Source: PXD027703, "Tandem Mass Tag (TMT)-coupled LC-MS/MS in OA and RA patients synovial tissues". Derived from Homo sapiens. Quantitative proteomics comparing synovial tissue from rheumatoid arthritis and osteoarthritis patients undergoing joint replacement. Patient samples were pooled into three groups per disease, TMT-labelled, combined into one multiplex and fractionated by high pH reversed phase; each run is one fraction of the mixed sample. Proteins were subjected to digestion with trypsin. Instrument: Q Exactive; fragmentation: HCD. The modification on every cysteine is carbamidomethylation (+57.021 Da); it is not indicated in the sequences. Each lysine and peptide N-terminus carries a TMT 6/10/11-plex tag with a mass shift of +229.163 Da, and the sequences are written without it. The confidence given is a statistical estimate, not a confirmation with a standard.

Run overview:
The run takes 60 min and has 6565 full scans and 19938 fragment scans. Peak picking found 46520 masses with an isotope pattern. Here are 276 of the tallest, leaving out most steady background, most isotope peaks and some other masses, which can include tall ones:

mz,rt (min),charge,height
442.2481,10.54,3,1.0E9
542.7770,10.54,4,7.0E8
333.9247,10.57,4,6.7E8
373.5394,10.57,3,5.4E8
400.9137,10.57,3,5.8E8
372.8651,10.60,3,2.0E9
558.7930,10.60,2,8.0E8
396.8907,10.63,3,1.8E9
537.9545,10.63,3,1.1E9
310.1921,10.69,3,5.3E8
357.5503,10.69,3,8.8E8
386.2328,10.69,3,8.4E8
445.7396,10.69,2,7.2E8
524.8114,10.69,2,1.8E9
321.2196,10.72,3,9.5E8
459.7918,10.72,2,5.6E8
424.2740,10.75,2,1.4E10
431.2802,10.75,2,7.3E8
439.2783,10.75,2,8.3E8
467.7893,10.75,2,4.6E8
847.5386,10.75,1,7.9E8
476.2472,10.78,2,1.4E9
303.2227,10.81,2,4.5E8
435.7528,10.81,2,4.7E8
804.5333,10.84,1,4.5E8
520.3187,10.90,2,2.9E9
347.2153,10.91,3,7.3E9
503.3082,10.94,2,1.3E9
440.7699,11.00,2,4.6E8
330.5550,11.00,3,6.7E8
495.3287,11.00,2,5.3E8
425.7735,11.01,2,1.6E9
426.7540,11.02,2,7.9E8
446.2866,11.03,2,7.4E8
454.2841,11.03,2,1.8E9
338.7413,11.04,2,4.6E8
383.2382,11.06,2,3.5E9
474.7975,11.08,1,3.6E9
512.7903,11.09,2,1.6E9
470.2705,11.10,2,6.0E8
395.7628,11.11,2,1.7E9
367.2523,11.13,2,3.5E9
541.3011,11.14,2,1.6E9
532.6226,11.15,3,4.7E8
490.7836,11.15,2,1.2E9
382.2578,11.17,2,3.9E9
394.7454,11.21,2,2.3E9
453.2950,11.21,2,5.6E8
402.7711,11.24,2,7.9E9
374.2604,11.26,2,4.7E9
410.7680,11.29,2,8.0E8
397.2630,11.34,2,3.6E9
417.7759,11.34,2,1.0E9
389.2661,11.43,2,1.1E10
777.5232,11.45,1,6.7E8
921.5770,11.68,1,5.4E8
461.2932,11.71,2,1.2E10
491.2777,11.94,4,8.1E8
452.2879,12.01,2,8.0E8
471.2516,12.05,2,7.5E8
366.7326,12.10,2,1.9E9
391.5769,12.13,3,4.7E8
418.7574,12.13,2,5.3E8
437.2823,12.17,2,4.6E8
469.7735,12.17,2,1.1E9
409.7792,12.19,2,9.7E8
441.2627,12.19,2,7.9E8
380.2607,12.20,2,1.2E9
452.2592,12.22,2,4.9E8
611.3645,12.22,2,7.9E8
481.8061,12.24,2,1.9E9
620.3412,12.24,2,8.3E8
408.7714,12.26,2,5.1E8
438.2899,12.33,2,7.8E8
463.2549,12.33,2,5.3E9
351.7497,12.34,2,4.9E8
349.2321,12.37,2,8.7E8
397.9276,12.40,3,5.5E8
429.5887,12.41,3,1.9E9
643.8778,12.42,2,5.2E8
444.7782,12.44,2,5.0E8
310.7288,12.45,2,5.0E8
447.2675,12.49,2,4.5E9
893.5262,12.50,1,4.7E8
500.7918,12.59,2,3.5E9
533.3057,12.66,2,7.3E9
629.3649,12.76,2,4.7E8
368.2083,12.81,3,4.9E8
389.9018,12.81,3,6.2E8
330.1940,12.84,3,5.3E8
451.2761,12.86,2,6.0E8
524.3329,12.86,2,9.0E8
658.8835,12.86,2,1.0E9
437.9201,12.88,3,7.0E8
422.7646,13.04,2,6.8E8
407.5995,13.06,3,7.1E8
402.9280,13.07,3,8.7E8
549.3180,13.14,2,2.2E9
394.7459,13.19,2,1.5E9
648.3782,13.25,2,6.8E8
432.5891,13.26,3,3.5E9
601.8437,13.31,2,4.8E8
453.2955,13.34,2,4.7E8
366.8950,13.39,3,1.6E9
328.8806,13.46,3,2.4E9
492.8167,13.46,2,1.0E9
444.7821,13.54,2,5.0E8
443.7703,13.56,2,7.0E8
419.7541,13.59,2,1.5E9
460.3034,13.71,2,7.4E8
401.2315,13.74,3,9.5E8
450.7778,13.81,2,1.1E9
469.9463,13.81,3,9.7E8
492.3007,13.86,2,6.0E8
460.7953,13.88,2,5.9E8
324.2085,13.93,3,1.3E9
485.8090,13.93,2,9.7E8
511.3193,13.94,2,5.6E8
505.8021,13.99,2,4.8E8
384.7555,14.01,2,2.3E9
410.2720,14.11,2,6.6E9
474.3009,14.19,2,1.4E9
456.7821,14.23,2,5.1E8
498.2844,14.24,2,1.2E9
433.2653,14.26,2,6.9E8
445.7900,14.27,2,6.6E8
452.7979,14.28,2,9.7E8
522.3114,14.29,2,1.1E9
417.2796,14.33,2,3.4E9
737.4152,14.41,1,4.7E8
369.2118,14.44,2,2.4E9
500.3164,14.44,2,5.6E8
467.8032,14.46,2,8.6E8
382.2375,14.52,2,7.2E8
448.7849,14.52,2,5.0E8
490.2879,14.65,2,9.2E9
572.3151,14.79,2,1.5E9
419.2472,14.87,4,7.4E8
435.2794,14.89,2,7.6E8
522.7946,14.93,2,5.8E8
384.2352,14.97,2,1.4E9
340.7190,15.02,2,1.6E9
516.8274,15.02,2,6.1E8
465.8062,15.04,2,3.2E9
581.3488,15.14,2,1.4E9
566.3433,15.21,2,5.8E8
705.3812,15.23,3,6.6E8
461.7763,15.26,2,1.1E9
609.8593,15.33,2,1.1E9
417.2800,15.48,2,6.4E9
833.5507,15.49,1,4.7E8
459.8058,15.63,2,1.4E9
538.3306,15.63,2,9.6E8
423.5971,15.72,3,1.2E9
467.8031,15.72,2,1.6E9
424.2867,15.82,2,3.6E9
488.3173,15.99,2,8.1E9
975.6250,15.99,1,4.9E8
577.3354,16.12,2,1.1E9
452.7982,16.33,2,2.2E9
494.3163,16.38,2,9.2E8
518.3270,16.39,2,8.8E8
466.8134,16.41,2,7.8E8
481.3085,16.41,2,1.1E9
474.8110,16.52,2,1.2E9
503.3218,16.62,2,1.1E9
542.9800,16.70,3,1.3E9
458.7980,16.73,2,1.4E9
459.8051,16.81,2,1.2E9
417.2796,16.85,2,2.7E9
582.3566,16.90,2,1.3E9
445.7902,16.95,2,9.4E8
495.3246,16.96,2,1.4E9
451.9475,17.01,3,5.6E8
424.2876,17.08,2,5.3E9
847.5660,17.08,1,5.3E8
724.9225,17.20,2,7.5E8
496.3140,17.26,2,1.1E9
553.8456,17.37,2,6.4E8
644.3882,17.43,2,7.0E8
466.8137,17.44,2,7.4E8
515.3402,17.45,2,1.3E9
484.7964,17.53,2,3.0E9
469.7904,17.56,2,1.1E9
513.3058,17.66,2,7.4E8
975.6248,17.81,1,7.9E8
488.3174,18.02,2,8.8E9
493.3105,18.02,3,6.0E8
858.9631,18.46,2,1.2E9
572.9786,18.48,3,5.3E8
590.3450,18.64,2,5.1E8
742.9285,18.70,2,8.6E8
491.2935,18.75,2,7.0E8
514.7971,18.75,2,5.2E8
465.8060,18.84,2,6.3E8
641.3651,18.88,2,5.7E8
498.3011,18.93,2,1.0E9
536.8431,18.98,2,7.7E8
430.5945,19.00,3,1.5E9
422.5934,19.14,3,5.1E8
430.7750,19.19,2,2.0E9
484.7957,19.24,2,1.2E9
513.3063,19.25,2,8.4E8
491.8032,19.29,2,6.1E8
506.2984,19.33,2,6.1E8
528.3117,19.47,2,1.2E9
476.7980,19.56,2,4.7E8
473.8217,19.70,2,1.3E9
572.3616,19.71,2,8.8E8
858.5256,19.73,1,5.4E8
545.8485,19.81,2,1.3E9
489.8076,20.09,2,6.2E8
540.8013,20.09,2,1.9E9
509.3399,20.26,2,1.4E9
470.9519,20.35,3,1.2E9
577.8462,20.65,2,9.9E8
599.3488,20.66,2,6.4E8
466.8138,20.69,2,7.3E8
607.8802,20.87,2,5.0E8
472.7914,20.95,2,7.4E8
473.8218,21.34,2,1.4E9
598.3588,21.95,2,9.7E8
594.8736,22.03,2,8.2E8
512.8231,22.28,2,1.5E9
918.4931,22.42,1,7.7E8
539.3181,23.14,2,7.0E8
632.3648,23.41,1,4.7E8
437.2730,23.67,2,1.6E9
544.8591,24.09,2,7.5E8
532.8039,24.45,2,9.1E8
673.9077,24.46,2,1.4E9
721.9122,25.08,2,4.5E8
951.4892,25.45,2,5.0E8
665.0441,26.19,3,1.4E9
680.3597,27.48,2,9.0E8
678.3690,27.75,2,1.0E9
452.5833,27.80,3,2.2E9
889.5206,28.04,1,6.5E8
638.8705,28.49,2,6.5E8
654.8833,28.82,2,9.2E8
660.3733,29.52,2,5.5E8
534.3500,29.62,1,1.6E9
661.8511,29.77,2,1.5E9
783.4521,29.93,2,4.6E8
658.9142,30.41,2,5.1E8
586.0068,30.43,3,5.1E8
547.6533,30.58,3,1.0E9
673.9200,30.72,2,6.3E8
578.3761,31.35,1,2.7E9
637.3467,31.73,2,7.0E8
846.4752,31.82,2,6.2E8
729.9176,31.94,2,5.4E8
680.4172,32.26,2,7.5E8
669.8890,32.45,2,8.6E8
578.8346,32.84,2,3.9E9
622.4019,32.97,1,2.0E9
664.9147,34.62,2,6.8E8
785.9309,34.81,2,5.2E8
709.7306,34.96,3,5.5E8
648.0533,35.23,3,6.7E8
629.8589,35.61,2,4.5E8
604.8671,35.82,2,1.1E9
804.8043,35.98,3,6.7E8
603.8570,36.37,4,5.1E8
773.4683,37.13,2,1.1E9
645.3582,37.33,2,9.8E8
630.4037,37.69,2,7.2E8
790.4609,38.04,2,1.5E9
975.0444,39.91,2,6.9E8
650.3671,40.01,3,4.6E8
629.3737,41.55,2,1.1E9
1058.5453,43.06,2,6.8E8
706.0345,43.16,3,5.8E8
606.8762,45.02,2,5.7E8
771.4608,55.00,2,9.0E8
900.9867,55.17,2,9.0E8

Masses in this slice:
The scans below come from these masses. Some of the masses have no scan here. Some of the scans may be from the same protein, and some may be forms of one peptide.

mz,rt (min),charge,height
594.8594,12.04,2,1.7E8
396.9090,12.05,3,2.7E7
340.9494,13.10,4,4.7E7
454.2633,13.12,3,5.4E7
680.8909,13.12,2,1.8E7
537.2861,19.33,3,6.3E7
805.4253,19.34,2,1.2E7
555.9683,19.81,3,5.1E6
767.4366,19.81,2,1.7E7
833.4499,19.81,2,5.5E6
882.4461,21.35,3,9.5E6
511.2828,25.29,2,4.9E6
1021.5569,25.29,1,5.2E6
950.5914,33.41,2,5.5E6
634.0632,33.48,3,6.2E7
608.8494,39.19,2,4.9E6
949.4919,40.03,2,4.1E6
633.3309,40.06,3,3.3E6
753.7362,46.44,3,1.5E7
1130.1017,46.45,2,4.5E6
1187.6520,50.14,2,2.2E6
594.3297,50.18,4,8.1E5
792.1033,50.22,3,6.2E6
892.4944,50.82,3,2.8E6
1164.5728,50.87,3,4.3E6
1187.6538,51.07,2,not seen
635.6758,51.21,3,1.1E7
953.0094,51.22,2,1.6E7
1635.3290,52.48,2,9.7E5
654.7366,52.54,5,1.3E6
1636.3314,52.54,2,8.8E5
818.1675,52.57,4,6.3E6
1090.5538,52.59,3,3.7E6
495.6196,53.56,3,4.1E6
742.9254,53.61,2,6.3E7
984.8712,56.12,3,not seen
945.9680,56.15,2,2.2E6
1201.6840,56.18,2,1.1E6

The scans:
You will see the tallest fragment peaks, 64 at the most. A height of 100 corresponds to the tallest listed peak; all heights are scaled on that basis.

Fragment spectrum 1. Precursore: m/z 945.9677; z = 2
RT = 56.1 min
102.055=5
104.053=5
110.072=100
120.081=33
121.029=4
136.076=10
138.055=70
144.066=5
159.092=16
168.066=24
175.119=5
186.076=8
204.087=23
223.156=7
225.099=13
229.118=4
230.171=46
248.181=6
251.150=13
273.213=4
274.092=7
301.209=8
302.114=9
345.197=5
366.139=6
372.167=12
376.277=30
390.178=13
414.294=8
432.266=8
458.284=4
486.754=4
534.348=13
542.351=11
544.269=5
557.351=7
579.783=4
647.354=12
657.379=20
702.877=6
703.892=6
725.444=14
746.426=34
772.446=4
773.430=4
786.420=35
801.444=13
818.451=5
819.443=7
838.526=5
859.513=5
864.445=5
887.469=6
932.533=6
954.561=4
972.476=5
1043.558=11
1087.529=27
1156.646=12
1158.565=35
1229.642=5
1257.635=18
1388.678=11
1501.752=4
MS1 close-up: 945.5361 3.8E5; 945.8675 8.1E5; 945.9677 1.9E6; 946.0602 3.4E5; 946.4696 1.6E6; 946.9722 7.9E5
Sequence: ALQDEWDAVMLHSF (confidence 99%)
From: Pre-mRNA-processing factor 19 (PRPF19, Q9UMS4)
Ions assigned:
mz,ion
390.178,y_3+ +HSF
301.209,b_1+ +A
414.294,b_2+ +L
542.351,b_3+ +Q
657.379,b_4+ +D
786.420,b_5+ +E
1087.529,b_7+ +WD
1158.565,b_8+ +A
1257.635,b_9+ +V
1388.678,b_10+ +M
1501.752,b_11+ +L
372.167,y_3-H2O+
273.213,a_1+
1229.642,a_9+
223.156,internal-LH-CO
225.099,internal-HS
251.150,internal-LH
302.114,internal-WD
102.055,imm(E)
104.053,imm(M)
110.072,imm(H)
120.081,imm(F)
159.092,imm(W)
230.171,whole tag

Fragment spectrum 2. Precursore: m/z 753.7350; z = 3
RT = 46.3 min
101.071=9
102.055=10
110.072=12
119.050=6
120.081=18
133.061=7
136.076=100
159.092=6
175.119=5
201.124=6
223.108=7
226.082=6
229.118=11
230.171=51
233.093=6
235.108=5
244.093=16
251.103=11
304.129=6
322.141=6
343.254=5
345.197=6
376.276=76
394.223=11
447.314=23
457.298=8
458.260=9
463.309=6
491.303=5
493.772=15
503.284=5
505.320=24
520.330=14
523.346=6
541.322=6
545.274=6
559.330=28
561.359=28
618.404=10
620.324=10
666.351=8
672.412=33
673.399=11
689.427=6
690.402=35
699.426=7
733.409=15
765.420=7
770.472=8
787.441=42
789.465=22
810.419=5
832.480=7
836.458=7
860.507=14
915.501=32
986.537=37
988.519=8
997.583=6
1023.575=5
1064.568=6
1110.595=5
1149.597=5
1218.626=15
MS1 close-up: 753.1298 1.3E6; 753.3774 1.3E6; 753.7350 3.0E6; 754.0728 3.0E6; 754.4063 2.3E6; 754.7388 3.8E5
Sequence: DLTLDQAYSYAVENAK (confidence 99%)
From: Tryptophan--tRNA ligase, cytoplasmic (WARS1, P23381)
Ions assigned:
mz,ion
376.276,y_1+ +K
447.314,y_2+ +A
561.359,y_3+ +N
690.402,y_4+ +E
789.465,y_5+ +V
860.507,y_6+ +A
1023.575,y_7+ +Y
1110.595,y_8+ +S
345.197,b_1+ +D
559.330,b_3+ +LT
672.412,b_4+ +L
787.441,b_5+ +D
915.501,b_6+ +Q
986.537,b_7+ +A
1149.597,b_8+ +Y
503.284,y_7-H2O++
541.322,b_3-H2O+
1218.626,b_9-H2O+
201.124,internal-LD-CO
223.108,internal-YS-CO
229.118,internal-LD
233.093,internal-YS-H2O
235.108,internal-AY
244.093,internal-DQ
251.103,internal-YS
304.129,internal-AYS-H2O
322.141,internal-AYS
101.071,imm(Q)
102.055,imm(E)
136.076,imm(Y)
230.171,whole tag

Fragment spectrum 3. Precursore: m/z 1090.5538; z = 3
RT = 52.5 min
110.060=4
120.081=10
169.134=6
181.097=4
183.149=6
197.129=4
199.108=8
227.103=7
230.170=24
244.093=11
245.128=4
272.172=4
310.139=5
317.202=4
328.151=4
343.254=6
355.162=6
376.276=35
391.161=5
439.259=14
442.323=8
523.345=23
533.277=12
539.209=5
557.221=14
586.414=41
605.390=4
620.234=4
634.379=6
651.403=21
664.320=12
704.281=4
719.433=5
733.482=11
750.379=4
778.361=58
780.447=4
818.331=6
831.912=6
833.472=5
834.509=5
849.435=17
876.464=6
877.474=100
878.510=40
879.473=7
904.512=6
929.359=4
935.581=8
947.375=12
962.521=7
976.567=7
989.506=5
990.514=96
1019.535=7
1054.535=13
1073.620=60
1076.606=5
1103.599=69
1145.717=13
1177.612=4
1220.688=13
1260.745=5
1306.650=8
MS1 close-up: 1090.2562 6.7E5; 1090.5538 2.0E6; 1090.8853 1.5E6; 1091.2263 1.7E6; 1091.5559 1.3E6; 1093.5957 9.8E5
Sequence: SSEMNVLIPTEGGDFNEFPVPEQFK (confidence 99%)
From: Adenylyl cyclase-associated protein 1 (CAP1, Q01518)
Ions assigned:
mz,ion
376.276,y_1+ +K
523.345,y_2+ +F
651.403,y_3+ +Q
780.447,y_4+ +E
976.567,y_6+ +VP
1073.620,y_7+ +P
1220.688,y_8+ +F
317.202,b_1+ +S
533.277,b_3+ +SE
664.320,b_4+ +M
778.361,b_5+ +N
990.514,b_7+ +VL
1103.599,b_8+ +I
634.379,y_3-NH3+
962.521,a_7+
169.134,internal-PV-CO
181.097,internal-PT-H2O
197.129,internal-PV
199.108,internal-PT
227.103,internal-PE
244.093,internal-NE
245.128,internal-FP
310.139,internal-PTE-H2O
328.151,internal-PTE
355.162,internal-PEQ
391.161,internal-FNE
557.221,internal-PTEGGD
120.081,imm(F)
230.170,whole tag

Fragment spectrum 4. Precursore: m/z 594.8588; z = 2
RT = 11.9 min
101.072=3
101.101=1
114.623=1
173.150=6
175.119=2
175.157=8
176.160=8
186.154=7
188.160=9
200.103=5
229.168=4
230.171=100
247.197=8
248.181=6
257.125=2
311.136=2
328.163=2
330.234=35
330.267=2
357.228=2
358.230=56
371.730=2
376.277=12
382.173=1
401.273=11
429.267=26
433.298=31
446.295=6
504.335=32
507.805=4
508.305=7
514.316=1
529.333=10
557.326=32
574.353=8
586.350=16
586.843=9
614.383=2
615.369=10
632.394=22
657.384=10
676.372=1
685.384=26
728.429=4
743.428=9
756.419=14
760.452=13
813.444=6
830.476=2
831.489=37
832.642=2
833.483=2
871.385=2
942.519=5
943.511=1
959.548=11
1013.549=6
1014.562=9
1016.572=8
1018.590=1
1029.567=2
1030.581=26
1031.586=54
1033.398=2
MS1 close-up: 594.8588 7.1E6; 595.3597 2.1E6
Sequence: QAQQAGK (confidence 99%)
From: Enhancer of rudimentary homolog (ERH, P84090)
Ions assigned:
mz,ion
376.277,y_1+ +K
433.298,y_2+ +G
504.335,y_3+ +A
632.394,y_4+ +Q
760.452,y_5+ +Q
831.489,y_6+ +A
358.230,b_1+ +Q
429.267,b_2+ +A
557.326,b_3+ +Q
685.384,b_4+ +Q
756.419,b_5+ +A
813.444,b_6+ +G
614.383,y_4-H2O+
615.369,y_4-NH3+
743.428,y_5-NH3+
330.234,a_1+
401.273,a_2+
529.333,a_3+
657.384,a_4+
728.429,a_5+
586.350,precursor-NH3++
200.103,internal-AQ
257.125,internal-QQ
328.163,internal-AQQ
101.072,imm(Q)
230.171,whole tag

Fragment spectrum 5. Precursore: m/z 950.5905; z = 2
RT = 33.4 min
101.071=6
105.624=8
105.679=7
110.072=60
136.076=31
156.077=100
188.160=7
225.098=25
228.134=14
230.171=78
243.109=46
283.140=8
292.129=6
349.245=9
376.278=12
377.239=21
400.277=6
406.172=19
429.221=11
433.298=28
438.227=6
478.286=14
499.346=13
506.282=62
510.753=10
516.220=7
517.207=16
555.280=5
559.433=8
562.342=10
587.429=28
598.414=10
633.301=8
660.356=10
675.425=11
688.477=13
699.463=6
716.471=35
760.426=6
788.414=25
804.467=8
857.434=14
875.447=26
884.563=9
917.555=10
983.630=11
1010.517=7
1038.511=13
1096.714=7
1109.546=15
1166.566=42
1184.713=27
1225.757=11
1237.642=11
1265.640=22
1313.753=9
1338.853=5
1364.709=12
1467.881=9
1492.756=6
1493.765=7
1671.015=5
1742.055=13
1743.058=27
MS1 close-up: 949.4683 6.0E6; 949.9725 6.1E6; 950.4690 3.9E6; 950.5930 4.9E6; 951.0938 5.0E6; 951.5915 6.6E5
Sequence: KEPAVLELEGK (confidence 99%)
From: Adenylyl cyclase-associated protein 1 (CAP1, Q01518)
Ions assigned:
mz,ion
376.278,y_1+ +K
433.298,y_2+ +G
562.342,y_3+ +E
675.425,y_4+ +L
804.467,y_5+ +E
917.555,y_6+ +L
1184.713,y_9+ +PAV
1313.753,y_10+ +E
587.429,b_1+ +K
716.471,b_2+ +E
884.563,b_4+ +PA
983.630,b_5+ +V
1096.714,b_6+ +L
1225.757,b_7+ +E
1338.853,b_8+ +L
1467.881,b_9+ +E
559.433,a_1+
688.477,a_2+
230.171,whole tag

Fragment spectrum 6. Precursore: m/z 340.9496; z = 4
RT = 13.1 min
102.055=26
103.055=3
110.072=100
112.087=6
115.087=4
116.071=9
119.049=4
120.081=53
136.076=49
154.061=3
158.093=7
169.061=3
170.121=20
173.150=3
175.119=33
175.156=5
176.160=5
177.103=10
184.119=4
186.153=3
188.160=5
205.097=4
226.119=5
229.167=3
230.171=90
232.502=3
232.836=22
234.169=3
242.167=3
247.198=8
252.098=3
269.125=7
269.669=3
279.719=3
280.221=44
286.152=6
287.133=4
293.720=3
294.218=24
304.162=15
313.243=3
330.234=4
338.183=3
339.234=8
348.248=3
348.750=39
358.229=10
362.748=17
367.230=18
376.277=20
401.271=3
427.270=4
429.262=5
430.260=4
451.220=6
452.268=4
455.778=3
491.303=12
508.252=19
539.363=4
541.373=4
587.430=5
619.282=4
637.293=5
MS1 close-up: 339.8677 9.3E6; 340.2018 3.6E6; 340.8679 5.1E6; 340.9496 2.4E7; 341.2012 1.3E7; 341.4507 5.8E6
Sequence: KHEGFER (confidence 99%)
From: Spectrin alpha chain, non-erythrocytic 1 (SPTAN1, Q13813)
Ions assigned:
mz,ion
175.119,y_1+ +R
304.162,y_2+ +E
226.119,y_3++ +F
508.252,y_4+ +G
637.293,y_5+ +E
587.430,b_1+ +K
294.218,b_1++
362.748,b_2++ +H
242.167,b_2+++
427.270,b_3++ +E
455.778,b_4++ +G
158.093,y_1-NH3+
286.152,y_2-H2O+
287.133,y_2-NH3+
619.282,y_5-H2O+
102.055,imm(E)
110.072,imm(H)
112.087,imm(R-NH3)
120.081,imm(F)
230.171,whole tag

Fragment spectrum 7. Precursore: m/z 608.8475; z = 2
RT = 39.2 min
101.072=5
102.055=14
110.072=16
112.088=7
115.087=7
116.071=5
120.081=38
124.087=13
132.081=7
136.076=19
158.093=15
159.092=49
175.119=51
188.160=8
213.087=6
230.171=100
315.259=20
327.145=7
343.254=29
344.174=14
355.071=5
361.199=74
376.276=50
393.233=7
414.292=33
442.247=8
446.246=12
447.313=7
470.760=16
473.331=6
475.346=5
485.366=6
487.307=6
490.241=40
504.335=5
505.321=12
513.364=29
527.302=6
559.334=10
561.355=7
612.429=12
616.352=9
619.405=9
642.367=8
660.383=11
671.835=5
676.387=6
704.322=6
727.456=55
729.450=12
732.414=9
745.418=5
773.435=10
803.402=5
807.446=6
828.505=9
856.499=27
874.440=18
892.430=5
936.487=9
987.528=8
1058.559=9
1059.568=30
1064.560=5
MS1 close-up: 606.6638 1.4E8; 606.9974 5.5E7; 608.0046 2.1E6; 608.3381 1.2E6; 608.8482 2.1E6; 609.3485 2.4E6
Sequence: LAVVDEWR (confidence 99%)
From: N-acylneuraminate cytidylyltransferase (CMAS, Q8NFW8)
Ions assigned:
mz,ion
175.119,y_1+ +R
361.199,y_2+ +W
490.241,y_3+ +E
803.402,y_6+ +VVD
874.440,y_7+ +A
343.254,b_1+ +L
414.292,b_2+ +A
513.364,b_3+ +V
612.429,b_4+ +V
727.456,b_5+ +D
856.499,b_6+ +E
158.093,y_1-NH3+
344.174,y_2-NH3+
315.259,a_1+
485.366,a_3+
828.505,a_6+
102.055,imm(E)
112.088,imm(R-NH3)
159.092,imm(W)
230.171,whole tag

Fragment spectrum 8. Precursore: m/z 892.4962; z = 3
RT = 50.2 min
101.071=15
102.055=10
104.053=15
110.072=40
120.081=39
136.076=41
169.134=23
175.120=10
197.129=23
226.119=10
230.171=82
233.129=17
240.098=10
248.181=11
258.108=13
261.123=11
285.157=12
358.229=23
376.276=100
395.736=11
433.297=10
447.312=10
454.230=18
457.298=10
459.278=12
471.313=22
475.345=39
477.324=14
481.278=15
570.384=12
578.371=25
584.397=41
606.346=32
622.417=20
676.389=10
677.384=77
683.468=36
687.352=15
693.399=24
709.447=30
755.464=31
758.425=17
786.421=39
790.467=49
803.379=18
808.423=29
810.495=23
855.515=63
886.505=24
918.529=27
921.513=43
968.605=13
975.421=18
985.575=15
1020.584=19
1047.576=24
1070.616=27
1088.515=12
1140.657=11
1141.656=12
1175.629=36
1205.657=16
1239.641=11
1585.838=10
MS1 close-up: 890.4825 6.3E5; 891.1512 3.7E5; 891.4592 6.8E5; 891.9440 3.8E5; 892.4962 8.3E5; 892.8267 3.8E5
Sequence: ASAFALQEQPVVNAVIDDTTK (confidence 99%)
From: Dihydrolipoyllysine-residue succinyltransferase component of 2-oxoglutarate dehydrogenase complex, mitochondrial (DLST, P36957)
Ions assigned:
mz,ion
376.276,y_1+ +K
477.324,y_2+ +T
578.371,y_3+ +T
693.399,y_4+ +D
808.423,y_5+ +D
921.513,y_6+ +I
1020.584,y_7+ +V
1205.657,y_9+ +NA
459.278,b_3+ +ASA
606.346,b_4+ +F
677.384,b_5+ +A
790.467,b_6+ +L
918.529,b_7+ +Q
1047.576,b_8+ +E
1175.629,b_9+ +Q
285.157,internal-VNA
454.230,internal-EQPV
481.278,internal-PVVNA
101.071,imm(Q)
102.055,imm(E)
120.081,imm(F)
230.171,whole tag
Likely also present: QVLGQMVIDEELLGDGHSYSPR [z=3] - y_1+ 175.120, b_2+ 457.298, b_3+ 570.384, b_5+ 755.464, y_7+ 803.379, b_6+ 886.505, b_7+ 985.575, y_10+ 1088.515

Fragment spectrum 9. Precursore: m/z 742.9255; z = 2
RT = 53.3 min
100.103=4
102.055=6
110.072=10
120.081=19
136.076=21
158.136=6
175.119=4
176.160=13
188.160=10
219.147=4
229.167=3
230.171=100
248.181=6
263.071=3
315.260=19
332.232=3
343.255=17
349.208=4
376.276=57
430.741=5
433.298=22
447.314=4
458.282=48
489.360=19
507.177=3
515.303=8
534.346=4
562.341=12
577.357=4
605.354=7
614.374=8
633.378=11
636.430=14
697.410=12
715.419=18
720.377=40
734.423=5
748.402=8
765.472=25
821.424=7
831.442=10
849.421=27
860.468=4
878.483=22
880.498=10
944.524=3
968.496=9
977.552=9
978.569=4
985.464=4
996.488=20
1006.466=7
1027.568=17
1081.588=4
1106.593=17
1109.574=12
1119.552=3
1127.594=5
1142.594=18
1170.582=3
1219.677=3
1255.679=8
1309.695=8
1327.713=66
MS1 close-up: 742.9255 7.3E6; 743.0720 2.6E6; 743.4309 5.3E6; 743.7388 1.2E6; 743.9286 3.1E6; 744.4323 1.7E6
Sequence: IDFDEFLK (confidence 99%)
From: Troponin C, skeletal muscle (TNNC2, P02585)
Ions assigned:
mz,ion
376.276,y_1+ +K
489.360,y_2+ +L
636.430,y_3+ +F
765.472,y_4+ +E
880.498,y_5+ +D
1027.568,y_6+ +F
1142.594,y_7+ +D
343.255,b_1+ +I
458.282,b_2+ +D
605.354,b_3+ +F
720.377,b_4+ +D
849.421,b_5+ +E
996.488,b_6+ +F
1109.574,b_7+ +L
315.260,a_1+
577.357,a_3+
821.424,a_5+
968.496,a_6+
102.055,imm(E)
120.081,imm(F)
230.171,whole tag
Likely also present: VGEVTYVELLM[Oxidation]DAEGK [z=3] - y_2+ 433.298, b_3+ 515.303, y_3+ 562.341, b_4+ 614.374, y_4+ 633.378, b_5+ 715.419, y_5+ 748.402, b_6+ 878.483, b_7+ 977.552, b_8+ 1106.593, b_9+ 1219.677

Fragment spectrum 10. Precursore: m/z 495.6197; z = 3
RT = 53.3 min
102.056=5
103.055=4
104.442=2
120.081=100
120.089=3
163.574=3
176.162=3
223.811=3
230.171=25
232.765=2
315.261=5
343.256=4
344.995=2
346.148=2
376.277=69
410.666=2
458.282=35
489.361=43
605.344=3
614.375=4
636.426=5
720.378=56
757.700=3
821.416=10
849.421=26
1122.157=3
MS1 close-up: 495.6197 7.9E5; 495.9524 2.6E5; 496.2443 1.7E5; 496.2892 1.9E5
Same neutral mass as scan 9, at another charge and at about the same time. Recurring here: scan 9's b_1+, b_2+, b_4+, b_5+, y_1+, y_2+ and y_3+.
Sequence: IDFDEFLK (confidence 99%)
From: Troponin C, skeletal muscle (TNNC2, P02585)
Ions assigned:
mz,ion
376.277,y_1+ +K
489.361,y_2+ +L
636.426,y_3+ +F
343.256,b_1+ +I
458.282,b_2+ +D
720.378,b_4+ +FD
849.421,b_5+ +E
315.261,a_1+
102.056,imm(E)
120.081,imm(F)
230.171,whole tag

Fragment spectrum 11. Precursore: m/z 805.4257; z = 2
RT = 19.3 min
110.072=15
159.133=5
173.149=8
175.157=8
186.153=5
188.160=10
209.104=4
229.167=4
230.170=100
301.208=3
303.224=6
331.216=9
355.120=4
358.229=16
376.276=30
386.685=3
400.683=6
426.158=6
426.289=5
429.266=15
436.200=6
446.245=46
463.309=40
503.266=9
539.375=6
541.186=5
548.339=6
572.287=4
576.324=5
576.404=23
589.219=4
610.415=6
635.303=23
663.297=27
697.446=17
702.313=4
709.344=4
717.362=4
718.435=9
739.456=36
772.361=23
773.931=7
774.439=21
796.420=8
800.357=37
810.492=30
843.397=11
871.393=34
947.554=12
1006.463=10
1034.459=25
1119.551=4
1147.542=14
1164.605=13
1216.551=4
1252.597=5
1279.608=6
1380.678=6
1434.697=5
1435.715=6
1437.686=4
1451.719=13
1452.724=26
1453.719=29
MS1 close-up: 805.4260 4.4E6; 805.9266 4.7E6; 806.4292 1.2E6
Sequence: TDGCHAYLSK (confidence 99%)
From: Adenylyl cyclase-associated protein 1 (CAP1, Q01518)
Ions assigned:
mz,ion
376.276,y_1+ +K
463.309,y_2+ +S
739.456,y_4+ +YL
810.492,y_5+ +A
947.554,y_6+ +H
1164.605,y_8+ +GC
331.216,b_1+ +T
446.245,b_2+ +D
503.266,b_3+ +G
663.297,b_4+ +C
800.357,b_5+ +H
400.683,b_5++
871.393,b_6+ +A
436.200,b_6++
1034.459,b_7+ +Y
1147.542,b_8+ +L
303.224,a_1+
635.303,a_4+
772.361,a_5+
843.397,a_6+
1006.463,a_7+
1119.551,a_8+
796.420,precursor-H2O++
209.104,internal-HA
355.120,internal-GCH
426.158,internal-GCHA
110.072,imm(H)
230.170,whole tag

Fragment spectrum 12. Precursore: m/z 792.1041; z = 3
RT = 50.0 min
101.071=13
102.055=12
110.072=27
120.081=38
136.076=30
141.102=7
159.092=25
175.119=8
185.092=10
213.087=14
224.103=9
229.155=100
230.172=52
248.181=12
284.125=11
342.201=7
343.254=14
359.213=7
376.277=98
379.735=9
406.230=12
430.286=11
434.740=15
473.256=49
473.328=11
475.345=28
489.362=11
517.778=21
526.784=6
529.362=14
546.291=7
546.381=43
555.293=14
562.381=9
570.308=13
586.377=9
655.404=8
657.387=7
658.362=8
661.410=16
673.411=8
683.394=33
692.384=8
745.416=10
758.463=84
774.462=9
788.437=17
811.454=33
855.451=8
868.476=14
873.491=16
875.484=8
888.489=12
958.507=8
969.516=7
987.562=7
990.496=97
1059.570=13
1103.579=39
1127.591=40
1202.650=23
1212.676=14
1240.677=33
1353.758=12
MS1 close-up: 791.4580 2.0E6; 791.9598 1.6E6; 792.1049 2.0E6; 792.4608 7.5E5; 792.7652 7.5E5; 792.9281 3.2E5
Sequence: ISVGSDSDLVIWDPDAVK (confidence 99%)
From: Dihydropyrimidinase-related protein 3 (DPYSL3, Q14195)
Ions assigned:
mz,ion
376.277,y_1+ +K
475.345,y_2+ +V
546.381,y_3+ +A
661.410,y_4+ +D
758.463,y_5+ +P
379.735,y_5++
873.491,y_6+ +D
1059.570,y_7+ +W
343.254,b_1+ +I
430.286,b_2+ +S
586.377,b_4+ +VG
673.411,b_5+ +S
788.437,b_6+ +D
990.496,b_8+ +SD
1103.579,b_9+ +L
1202.650,b_10+ +V
655.404,b_5-H2O+
185.092,internal-DP-CO
213.087,internal-DP
284.125,internal-PDA
159.092,imm(W)
230.172,whole tag

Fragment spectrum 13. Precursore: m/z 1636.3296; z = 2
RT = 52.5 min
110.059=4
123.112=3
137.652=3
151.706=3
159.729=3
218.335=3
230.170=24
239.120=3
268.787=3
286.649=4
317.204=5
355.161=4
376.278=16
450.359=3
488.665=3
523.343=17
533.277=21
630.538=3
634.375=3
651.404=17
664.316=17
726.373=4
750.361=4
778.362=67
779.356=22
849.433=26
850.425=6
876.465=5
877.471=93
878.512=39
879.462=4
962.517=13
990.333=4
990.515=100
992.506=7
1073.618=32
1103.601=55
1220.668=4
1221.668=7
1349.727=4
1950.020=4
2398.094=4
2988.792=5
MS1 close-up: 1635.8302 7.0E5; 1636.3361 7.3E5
Sequence: SSEMNVLIPTEGGDFNEFPVPEQFK picked at isotope +2 (confidence 90%); alternatively SSEMNVLIPTEGGDFN[Deamidated]EFPVPEQFK picked at isotope +1 (confidence 5%)
From: Adenylyl cyclase-associated protein 1 (CAP1, Q01518)
Ions assigned (first sequence):
mz,ion
376.278,y_1+ +K
523.343,y_2+ +F
651.404,y_3+ +Q
1073.618,y_7+
1220.668,y_8+ +F
1349.727,y_9+ +E
317.204,b_1+ +S
533.277,b_3+ +SE
664.316,b_4+ +M
778.362,b_5+ +N
990.515,b_7+ +VL
1103.601,b_8+ +I
634.375,y_3-NH3+
750.361,a_5+
962.517,a_7+
355.161,internal-PEQ
230.170,whole tag
1221.668,y_8+ 13C

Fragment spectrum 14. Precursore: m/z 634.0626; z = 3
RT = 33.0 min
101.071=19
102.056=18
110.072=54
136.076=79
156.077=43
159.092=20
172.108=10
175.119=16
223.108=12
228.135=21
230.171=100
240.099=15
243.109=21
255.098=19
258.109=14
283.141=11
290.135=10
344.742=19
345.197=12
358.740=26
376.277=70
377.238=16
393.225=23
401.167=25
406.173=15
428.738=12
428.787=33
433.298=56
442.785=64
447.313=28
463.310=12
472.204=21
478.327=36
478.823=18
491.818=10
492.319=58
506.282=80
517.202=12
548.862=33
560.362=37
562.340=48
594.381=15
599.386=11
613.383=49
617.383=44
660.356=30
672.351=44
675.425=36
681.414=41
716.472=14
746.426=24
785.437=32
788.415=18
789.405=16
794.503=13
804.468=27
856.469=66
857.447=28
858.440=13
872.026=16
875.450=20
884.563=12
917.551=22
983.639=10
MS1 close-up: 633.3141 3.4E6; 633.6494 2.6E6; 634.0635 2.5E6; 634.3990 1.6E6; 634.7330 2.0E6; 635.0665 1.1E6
Same neutral mass as scan 5, at another charge and at about the same time. The peaks in common include that scan's b_4+, b_5+, y_1+, y_2+, y_3+, y_4+, y_5+ and y_6+.
Sequence: KEPAVLELEGK (confidence 99%)
From: Adenylyl cyclase-associated protein 1 (CAP1, Q01518)
Ions assigned:
mz,ion
376.277,y_1+ +K
433.298,y_2+ +G
562.340,y_3+ +E
675.425,y_4+ +L
804.468,y_5+ +E
917.551,y_6+ +L
716.472,b_2+ +KE
358.740,b_2++
884.563,b_4+ +PA
442.785,b_4++
983.639,b_5+ +V
492.319,b_5++
548.862,b_6++ +L
613.383,b_7++ +E
102.056,imm(E)
230.171,whole tag

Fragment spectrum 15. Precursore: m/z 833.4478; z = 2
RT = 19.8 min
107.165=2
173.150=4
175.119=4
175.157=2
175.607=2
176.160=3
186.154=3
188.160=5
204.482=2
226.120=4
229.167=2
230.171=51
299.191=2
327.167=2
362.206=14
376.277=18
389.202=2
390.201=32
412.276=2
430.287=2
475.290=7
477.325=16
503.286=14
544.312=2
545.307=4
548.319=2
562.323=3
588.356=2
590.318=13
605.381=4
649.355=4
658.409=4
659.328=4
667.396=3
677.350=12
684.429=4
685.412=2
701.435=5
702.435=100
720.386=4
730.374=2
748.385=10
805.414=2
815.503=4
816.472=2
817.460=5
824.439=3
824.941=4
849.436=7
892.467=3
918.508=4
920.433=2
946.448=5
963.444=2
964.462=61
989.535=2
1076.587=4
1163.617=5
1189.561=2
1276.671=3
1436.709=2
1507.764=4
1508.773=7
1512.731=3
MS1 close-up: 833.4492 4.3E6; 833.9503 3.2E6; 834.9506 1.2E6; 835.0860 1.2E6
Sequence: CLSSATDPQTK (confidence 99%)
From: Protein transport protein Sec31A (SEC31A, O94979)
Ions assigned:
mz,ion
376.277,y_1+ +K
477.325,y_2+ +T
605.381,y_3+ +Q
702.435,y_4+ +P
817.460,y_5+ +D
918.508,y_6+ +T
989.535,y_7+ +A
1076.587,y_8+ +S
1163.617,y_9+ +S
390.201,b_1+ +C
503.286,b_2+ +L
590.318,b_3+ +S
677.350,b_4+ +S
748.385,b_5+ +A
849.436,b_6+ +T
964.462,b_7+ +D
1189.561,b_9+ +PQ
588.356,y_3-NH3+
684.429,y_4-H2O+
685.412,y_4-NH3+
730.374,b_5-H2O+
946.448,b_7-H2O+
362.206,a_1+
475.290,a_2+
562.323,a_3+
649.355,a_4+
824.439,precursor-H2O++
824.941,precursor-NH3++
226.120,internal-PQ
327.167,internal-PQT
230.171,whole tag

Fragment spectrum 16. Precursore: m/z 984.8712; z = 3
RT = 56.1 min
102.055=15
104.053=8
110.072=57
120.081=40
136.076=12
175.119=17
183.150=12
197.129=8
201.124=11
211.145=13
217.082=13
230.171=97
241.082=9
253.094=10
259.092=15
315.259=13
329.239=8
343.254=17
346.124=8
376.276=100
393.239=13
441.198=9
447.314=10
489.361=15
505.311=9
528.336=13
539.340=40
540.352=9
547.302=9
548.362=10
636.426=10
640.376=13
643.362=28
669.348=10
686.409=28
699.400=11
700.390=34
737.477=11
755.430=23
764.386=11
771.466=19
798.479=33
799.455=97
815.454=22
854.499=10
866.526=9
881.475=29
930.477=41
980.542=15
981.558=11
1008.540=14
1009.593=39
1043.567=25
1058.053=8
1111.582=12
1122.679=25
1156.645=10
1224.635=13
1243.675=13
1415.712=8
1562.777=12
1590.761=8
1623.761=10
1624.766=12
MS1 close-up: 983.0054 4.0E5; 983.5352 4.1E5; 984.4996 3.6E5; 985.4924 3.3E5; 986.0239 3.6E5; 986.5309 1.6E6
Sequence: QGLN[Deamidated]GVPILSEEELSLLDEFYK (confidence 99%)
From: Caprin-1 (CAPRIN1, Q14444)
Ions assigned:
mz,ion
376.276,y_1+ +K
539.340,y_2+ +Y
686.409,y_3+ +F
815.454,y_4+ +E
930.477,y_5+ +D
1043.567,y_6+ +L
1156.645,y_7+ +L
1243.675,y_8+ +S
528.336,b_3+ +QGL
643.362,b_4+ +N[Deamidated]
700.390,b_5+ +G
799.455,b_6+ +V
1009.593,b_8+ +PI
1122.679,b_9+ +L
183.150,internal-PI-CO
197.129,internal-VP
201.124,internal-LS
211.145,internal-PI
217.082,internal-SE
241.082,internal-EE-H2O
259.092,internal-EE
346.124,internal-SEE
669.348,internal-PILSEE
102.055,imm(E)
120.081,imm(F)
136.076,imm(Y)
230.171,whole tag

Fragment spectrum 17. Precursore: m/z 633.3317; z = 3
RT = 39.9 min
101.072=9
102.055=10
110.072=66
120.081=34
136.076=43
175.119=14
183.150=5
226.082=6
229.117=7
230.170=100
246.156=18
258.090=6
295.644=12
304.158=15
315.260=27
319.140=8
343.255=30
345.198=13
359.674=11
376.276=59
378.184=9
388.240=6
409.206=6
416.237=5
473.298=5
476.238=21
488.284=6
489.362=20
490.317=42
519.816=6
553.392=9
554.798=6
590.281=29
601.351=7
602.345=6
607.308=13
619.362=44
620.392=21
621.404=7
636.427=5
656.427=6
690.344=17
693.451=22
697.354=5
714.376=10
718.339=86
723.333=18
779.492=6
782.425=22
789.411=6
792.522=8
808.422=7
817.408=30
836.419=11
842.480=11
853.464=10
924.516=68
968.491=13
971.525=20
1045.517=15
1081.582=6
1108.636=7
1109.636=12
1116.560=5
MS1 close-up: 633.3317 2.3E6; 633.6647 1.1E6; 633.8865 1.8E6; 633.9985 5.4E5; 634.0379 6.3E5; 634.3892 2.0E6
Sequence: DMNQVLDAYENK (confidence 99%)
From: Tryptophan--tRNA ligase, cytoplasmic (WARS1, P23381)
Ions assigned:
mz,ion
376.276,y_1+ +K
490.317,y_2+ +N
619.362,y_3+ +E
782.425,y_4+ +Y
853.464,y_5+ +A
968.491,y_6+ +D
1081.582,y_7+ +L
345.198,b_1+ +D
476.238,b_2+ +M
590.281,b_3+ +N
718.339,b_4+ +Q
817.408,b_5+ +V
1045.517,b_7+ +LD
1116.560,b_8+ +A
601.351,y_3-H2O+
690.344,a_4+
789.411,a_5+
101.072,imm(Q)
102.055,imm(E)
136.076,imm(Y)
230.170,whole tag
Likely also present: IPIPELEAR [z=2] - y_1+ 175.119, y_2+ 246.156, y_4+ 488.284, b_3+ 553.392, y_6+ 714.376, b_5+ 779.492, y_8+ 924.516

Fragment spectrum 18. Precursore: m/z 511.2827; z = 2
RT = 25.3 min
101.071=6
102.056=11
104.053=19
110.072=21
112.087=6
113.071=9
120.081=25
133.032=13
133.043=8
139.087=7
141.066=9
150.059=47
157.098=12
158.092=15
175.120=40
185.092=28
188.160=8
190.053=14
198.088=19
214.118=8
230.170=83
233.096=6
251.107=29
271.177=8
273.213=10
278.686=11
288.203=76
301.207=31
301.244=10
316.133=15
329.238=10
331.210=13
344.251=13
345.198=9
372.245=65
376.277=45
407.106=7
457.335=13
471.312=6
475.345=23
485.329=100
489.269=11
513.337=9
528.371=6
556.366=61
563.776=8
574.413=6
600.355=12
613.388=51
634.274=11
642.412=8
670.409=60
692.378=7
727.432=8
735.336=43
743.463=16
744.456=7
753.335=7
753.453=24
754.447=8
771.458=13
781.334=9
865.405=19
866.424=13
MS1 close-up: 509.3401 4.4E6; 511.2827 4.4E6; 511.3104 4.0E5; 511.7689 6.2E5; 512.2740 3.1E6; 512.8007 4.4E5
Sequence: AALAGGTTM (confidence 99%)
From: Dihydropyrimidinase-related protein 3 (DPYSL3, Q14195) (or a close relative)
Ions assigned:
mz,ion
150.059,y_1+ +M
251.107,y_2+ +T
301.207,b_1+ +A
372.245,b_2+ +A
485.329,b_3+ +L
556.366,b_4+ +A
613.388,b_5+ +G
670.409,b_6+ +G
771.458,b_7+ +T
233.096,y_2-H2O+
753.453,b_7-H2O+
273.213,a_1+
344.251,a_2+
457.335,a_3+
528.371,a_4+
642.412,a_6+
743.463,a_7+
104.053,imm(M)
230.170,whole tag

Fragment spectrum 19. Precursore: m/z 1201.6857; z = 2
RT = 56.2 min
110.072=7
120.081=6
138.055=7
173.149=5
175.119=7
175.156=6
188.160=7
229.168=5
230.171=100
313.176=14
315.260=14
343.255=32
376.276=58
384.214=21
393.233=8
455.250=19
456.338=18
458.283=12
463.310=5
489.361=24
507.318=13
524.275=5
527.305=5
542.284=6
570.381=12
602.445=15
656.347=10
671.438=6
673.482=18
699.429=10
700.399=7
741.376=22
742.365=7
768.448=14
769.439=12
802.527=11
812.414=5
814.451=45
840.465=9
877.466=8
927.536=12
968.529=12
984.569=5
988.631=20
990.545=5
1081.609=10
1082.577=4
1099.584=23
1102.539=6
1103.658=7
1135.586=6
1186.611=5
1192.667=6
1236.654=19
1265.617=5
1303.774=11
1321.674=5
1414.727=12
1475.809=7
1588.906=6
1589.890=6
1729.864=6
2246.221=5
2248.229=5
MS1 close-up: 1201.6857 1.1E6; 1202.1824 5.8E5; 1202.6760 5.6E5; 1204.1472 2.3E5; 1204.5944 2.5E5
Sequence: LLNEDLGDSLDSVEALLK (confidence 90%)
From: Spectrin alpha chain, non-erythrocytic 1 (SPTAN1, Q13813)
Ions assigned:
mz,ion
376.276,y_1+ +K
489.361,y_2+ +L
602.445,y_3+ +L
673.482,y_4+ +A
802.527,y_5+ +E
988.631,y_7+ +SV
1103.658,y_8+ +D
1303.774,y_10+ +SL
1475.809,y_12+ +GD
1588.906,y_13+ +L
343.255,b_1+ +L
456.338,b_2+ +L
570.381,b_3+ +N
699.429,b_4+ +E
814.451,b_5+ +D
927.536,b_6+ +L
984.569,b_7+ +G
1099.584,b_8+ +D
1186.611,b_9+ +S
1414.727,b_11+ +LD
1729.864,b_14+ +SVE
315.260,a_1+
1192.667,precursor-H2O++
230.171,whole tag

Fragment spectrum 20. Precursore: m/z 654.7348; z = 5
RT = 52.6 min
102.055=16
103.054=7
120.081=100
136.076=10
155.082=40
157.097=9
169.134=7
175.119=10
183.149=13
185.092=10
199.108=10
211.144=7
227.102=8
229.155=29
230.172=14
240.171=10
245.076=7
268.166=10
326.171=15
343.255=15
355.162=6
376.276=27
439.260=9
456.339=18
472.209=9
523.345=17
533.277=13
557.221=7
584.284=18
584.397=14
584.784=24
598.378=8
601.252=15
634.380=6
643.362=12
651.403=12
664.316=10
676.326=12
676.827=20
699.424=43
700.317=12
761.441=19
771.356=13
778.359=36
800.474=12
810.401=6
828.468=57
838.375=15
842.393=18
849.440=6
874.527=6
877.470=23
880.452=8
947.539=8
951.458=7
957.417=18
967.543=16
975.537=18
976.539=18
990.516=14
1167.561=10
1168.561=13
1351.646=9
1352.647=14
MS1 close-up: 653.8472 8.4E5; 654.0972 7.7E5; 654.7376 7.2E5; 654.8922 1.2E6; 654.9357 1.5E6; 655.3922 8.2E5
Same neutral mass as scan 3, in a different charge state and at about the same time. Recurring here: that scan's b_3+, b_4+, b_5+, b_7+, y_1+, y_2+ and y_3+.
Sequence: SSEMNVLIPTEGGDFNEFPVPEQFK (confidence 90%)
From: Adenylyl cyclase-associated protein 1 (CAP1, Q01518)
Ions assigned:
mz,ion
376.276,y_1+ +K
523.345,y_2+ +F
651.403,y_3+ +Q
533.277,b_3+ +SSE
664.316,b_4+ +M
778.359,b_5+ +N
990.516,b_7+ +VL
634.380,y_3-NH3+
326.171,internal-VPE
355.162,internal-PEQ
557.221,internal-PTEGGD
102.055,imm(E)
120.081,imm(F)
230.172,whole tag

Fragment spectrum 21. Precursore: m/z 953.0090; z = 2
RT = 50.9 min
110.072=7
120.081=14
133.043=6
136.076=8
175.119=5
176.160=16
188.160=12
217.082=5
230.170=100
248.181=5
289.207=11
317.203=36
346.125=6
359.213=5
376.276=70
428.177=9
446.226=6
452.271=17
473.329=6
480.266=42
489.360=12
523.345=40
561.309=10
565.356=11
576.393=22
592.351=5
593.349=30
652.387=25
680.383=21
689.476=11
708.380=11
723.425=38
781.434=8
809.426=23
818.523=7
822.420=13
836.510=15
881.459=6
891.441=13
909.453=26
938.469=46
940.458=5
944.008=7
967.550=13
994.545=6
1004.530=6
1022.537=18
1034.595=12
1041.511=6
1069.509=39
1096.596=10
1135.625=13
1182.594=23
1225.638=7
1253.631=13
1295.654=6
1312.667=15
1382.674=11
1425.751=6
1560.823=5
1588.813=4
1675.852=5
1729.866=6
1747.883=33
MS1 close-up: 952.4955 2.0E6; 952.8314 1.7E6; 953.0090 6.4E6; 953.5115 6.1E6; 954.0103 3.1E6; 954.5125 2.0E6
Sequence: SYLSEEMIAEFK (confidence 99%)
From: Troponin C, skeletal muscle (TNNC2, P02585)
Ions assigned:
mz,ion
376.276,y_1+ +K
523.345,y_2+ +F
652.387,y_3+ +E
723.425,y_4+ +A
836.510,y_5+ +I
967.550,y_6+ +M
1096.596,y_7+ +E
1225.638,y_8+ +E
1312.667,y_9+ +S
1425.751,y_10+ +L
1588.813,y_11+ +Y
317.203,b_1+ +S
480.266,b_2+ +Y
593.349,b_3+ +L
680.383,b_4+ +S
809.426,b_5+ +E
938.469,b_6+ +E
1069.509,b_7+ +M
1182.594,b_8+ +I
1253.631,b_9+ +A
1382.674,b_10+ +E
289.207,a_1+
452.271,a_2+
565.356,a_3+
781.434,a_5+
1041.511,a_7+
944.008,precursor-H2O++
217.082,internal-SE
346.125,internal-SEE
120.081,imm(F)
136.076,imm(Y)
230.170,whole tag

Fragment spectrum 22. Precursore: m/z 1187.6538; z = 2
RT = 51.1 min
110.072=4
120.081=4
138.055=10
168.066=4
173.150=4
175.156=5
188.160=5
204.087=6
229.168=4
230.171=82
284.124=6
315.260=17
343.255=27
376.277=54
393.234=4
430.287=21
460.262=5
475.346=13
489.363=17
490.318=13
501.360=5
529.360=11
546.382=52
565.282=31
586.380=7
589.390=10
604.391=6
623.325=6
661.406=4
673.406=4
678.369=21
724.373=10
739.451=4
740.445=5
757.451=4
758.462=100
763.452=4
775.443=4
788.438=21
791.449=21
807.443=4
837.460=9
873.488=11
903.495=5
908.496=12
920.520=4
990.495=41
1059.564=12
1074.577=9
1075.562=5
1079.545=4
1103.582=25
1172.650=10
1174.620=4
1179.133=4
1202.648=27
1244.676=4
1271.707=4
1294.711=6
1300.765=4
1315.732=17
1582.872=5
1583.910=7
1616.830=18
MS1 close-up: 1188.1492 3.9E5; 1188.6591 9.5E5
Same neutral mass as scan 12, in a different charge state. The peaks in common include that scan's b_10+, y_1+, y_2+, y_3+, y_4+, y_5+, y_6+ and y_7+.
Sequence: ISVGSDSDLVIWDPDAVK (confidence 99%)
From: Dihydropyrimidinase-related protein 3 (DPYSL3, Q14195)
Ions assigned:
mz,ion
376.277,y_1+ +K
475.346,y_2+ +V
546.382,y_3+ +A
661.406,y_4+ +D
758.462,y_5+ +P
873.488,y_6+ +D
1059.564,y_7+ +W
1172.650,y_8+ +I
343.255,b_1+ +I
430.287,b_2+ +S
529.360,b_3+ +V
586.380,b_4+ +G
673.406,b_5+ +S
788.438,b_6+ +D
990.495,b_8+ +SD
1103.582,b_9+ +L
1202.648,b_10+ +V
1315.732,b_11+ +I
1616.830,b_13+ +WD
740.445,y_5-H2O+
315.260,a_1+
501.360,a_3+
1179.133,precursor-NH3++
284.124,internal-PDA
230.171,whole tag

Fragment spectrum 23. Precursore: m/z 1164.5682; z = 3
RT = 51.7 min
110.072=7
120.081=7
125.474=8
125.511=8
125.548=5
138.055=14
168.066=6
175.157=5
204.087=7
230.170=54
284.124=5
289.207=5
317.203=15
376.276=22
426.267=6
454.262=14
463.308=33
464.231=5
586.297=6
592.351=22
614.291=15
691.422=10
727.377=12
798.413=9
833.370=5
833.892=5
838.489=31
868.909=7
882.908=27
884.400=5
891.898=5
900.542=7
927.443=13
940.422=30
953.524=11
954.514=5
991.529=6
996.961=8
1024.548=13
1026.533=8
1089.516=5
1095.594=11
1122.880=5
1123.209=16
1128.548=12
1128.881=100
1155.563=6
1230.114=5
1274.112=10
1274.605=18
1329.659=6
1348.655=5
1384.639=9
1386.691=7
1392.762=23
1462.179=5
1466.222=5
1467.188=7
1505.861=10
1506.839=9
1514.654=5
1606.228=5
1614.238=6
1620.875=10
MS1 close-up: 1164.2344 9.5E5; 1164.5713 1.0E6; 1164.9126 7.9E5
Sequence: not identified

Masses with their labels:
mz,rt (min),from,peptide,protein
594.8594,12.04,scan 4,QAQQAGK,ERH
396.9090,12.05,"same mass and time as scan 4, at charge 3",QAQQAGK,ERH
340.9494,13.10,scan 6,KHEGFER,SPTAN1
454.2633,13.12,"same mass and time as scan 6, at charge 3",KHEGFER,SPTAN1
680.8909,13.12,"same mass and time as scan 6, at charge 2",KHEGFER,SPTAN1
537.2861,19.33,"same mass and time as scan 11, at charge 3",TDGCHAYLSK,CAP1
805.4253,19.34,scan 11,TDGCHAYLSK,CAP1
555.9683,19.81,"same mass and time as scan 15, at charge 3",CLSSATDPQTK,SEC31A
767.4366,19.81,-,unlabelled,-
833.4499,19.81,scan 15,CLSSATDPQTK,SEC31A
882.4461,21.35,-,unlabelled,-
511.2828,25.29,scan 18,AALAGGTTM,DPYSL3 (or a close relative)
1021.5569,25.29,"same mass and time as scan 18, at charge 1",AALAGGTTM,DPYSL3 (or a close relative)
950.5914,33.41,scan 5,KEPAVLELEGK,CAP1
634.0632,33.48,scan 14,KEPAVLELEGK,CAP1
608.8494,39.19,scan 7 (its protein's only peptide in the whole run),LAVVDEWR,CMAS (rests on one peptide)
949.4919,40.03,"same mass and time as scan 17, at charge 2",DMNQVLDAYENK,WARS1
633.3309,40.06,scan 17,DMNQVLDAYENK,WARS1
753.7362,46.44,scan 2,DLTLDQAYSYAVENAK,WARS1
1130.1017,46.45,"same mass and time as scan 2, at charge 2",DLTLDQAYSYAVENAK,WARS1
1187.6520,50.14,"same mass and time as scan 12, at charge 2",ISVGSDSDLVIWDPDAVK,DPYSL3
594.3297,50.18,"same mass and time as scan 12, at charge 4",ISVGSDSDLVIWDPDAVK,DPYSL3
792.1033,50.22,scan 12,ISVGSDSDLVIWDPDAVK,DPYSL3
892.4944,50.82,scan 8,ASAFALQEQPVVNAVIDDTTK,DLST
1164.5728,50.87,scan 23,unlabelled,-
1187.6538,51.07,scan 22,ISVGSDSDLVIWDPDAVK,DPYSL3
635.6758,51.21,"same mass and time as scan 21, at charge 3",SYLSEEMIAEFK,TNNC2
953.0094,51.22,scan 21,SYLSEEMIAEFK,TNNC2
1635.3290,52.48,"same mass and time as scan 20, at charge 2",SSEMNVLIPTEGGDFNEFPVPEQFK,CAP1
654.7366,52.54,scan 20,SSEMNVLIPTEGGDFNEFPVPEQFK,CAP1
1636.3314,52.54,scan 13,SSEMNVLIPTEGGDFNEFPVPEQFK picked at isotope +2,CAP1
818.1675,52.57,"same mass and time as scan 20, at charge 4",SSEMNVLIPTEGGDFNEFPVPEQFK,CAP1
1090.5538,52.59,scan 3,SSEMNVLIPTEGGDFNEFPVPEQFK,CAP1
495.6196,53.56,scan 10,IDFDEFLK,TNNC2
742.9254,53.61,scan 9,IDFDEFLK,TNNC2
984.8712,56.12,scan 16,QGLN[Deamidated]GVPILSEEELSLLDEFYK,CAPRIN1
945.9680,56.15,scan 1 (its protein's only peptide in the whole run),ALQDEWDAVMLHSF,PRPF19 (rests on one peptide)
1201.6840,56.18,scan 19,LLNEDLGDSLDSVEALLK,SPTAN1

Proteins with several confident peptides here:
- Scans 2 and 17: 2 peptides of Tryptophan--tRNA ligase, cytoplasmic (WARS1, P23381). These scans cover residues 142-153 and 205-220 of its 471 residues.
- Scans 3, 5, 11, 13, 14 and 20: 3 peptides of Adenylyl cyclase-associated protein 1 (CAP1, Q01518). These scans cover residues 317-327, 413-422 and 434-458 of its 475 residues.
- Scans 6 and 19: 2 peptides of Spectrin alpha chain, non-erythrocytic 1 (SPTAN1, Q13813). These scans cover residues 490-507 and 1274-1280 of its 2472 residues.
- Scans 9, 10 and 21: 2 peptides of Troponin C, skeletal muscle (TNNC2, P02585). These scans cover residues 10-21 and 147-154 of its 160 residues.
- Scans 12, 18 and 22: 2 peptides of Dihydropyrimidinase-related protein 3 (DPYSL3, Q14195). These scans cover residues 95-103 and 401-418 of its 570 residues. 1 of the peptides could also come from a close relative.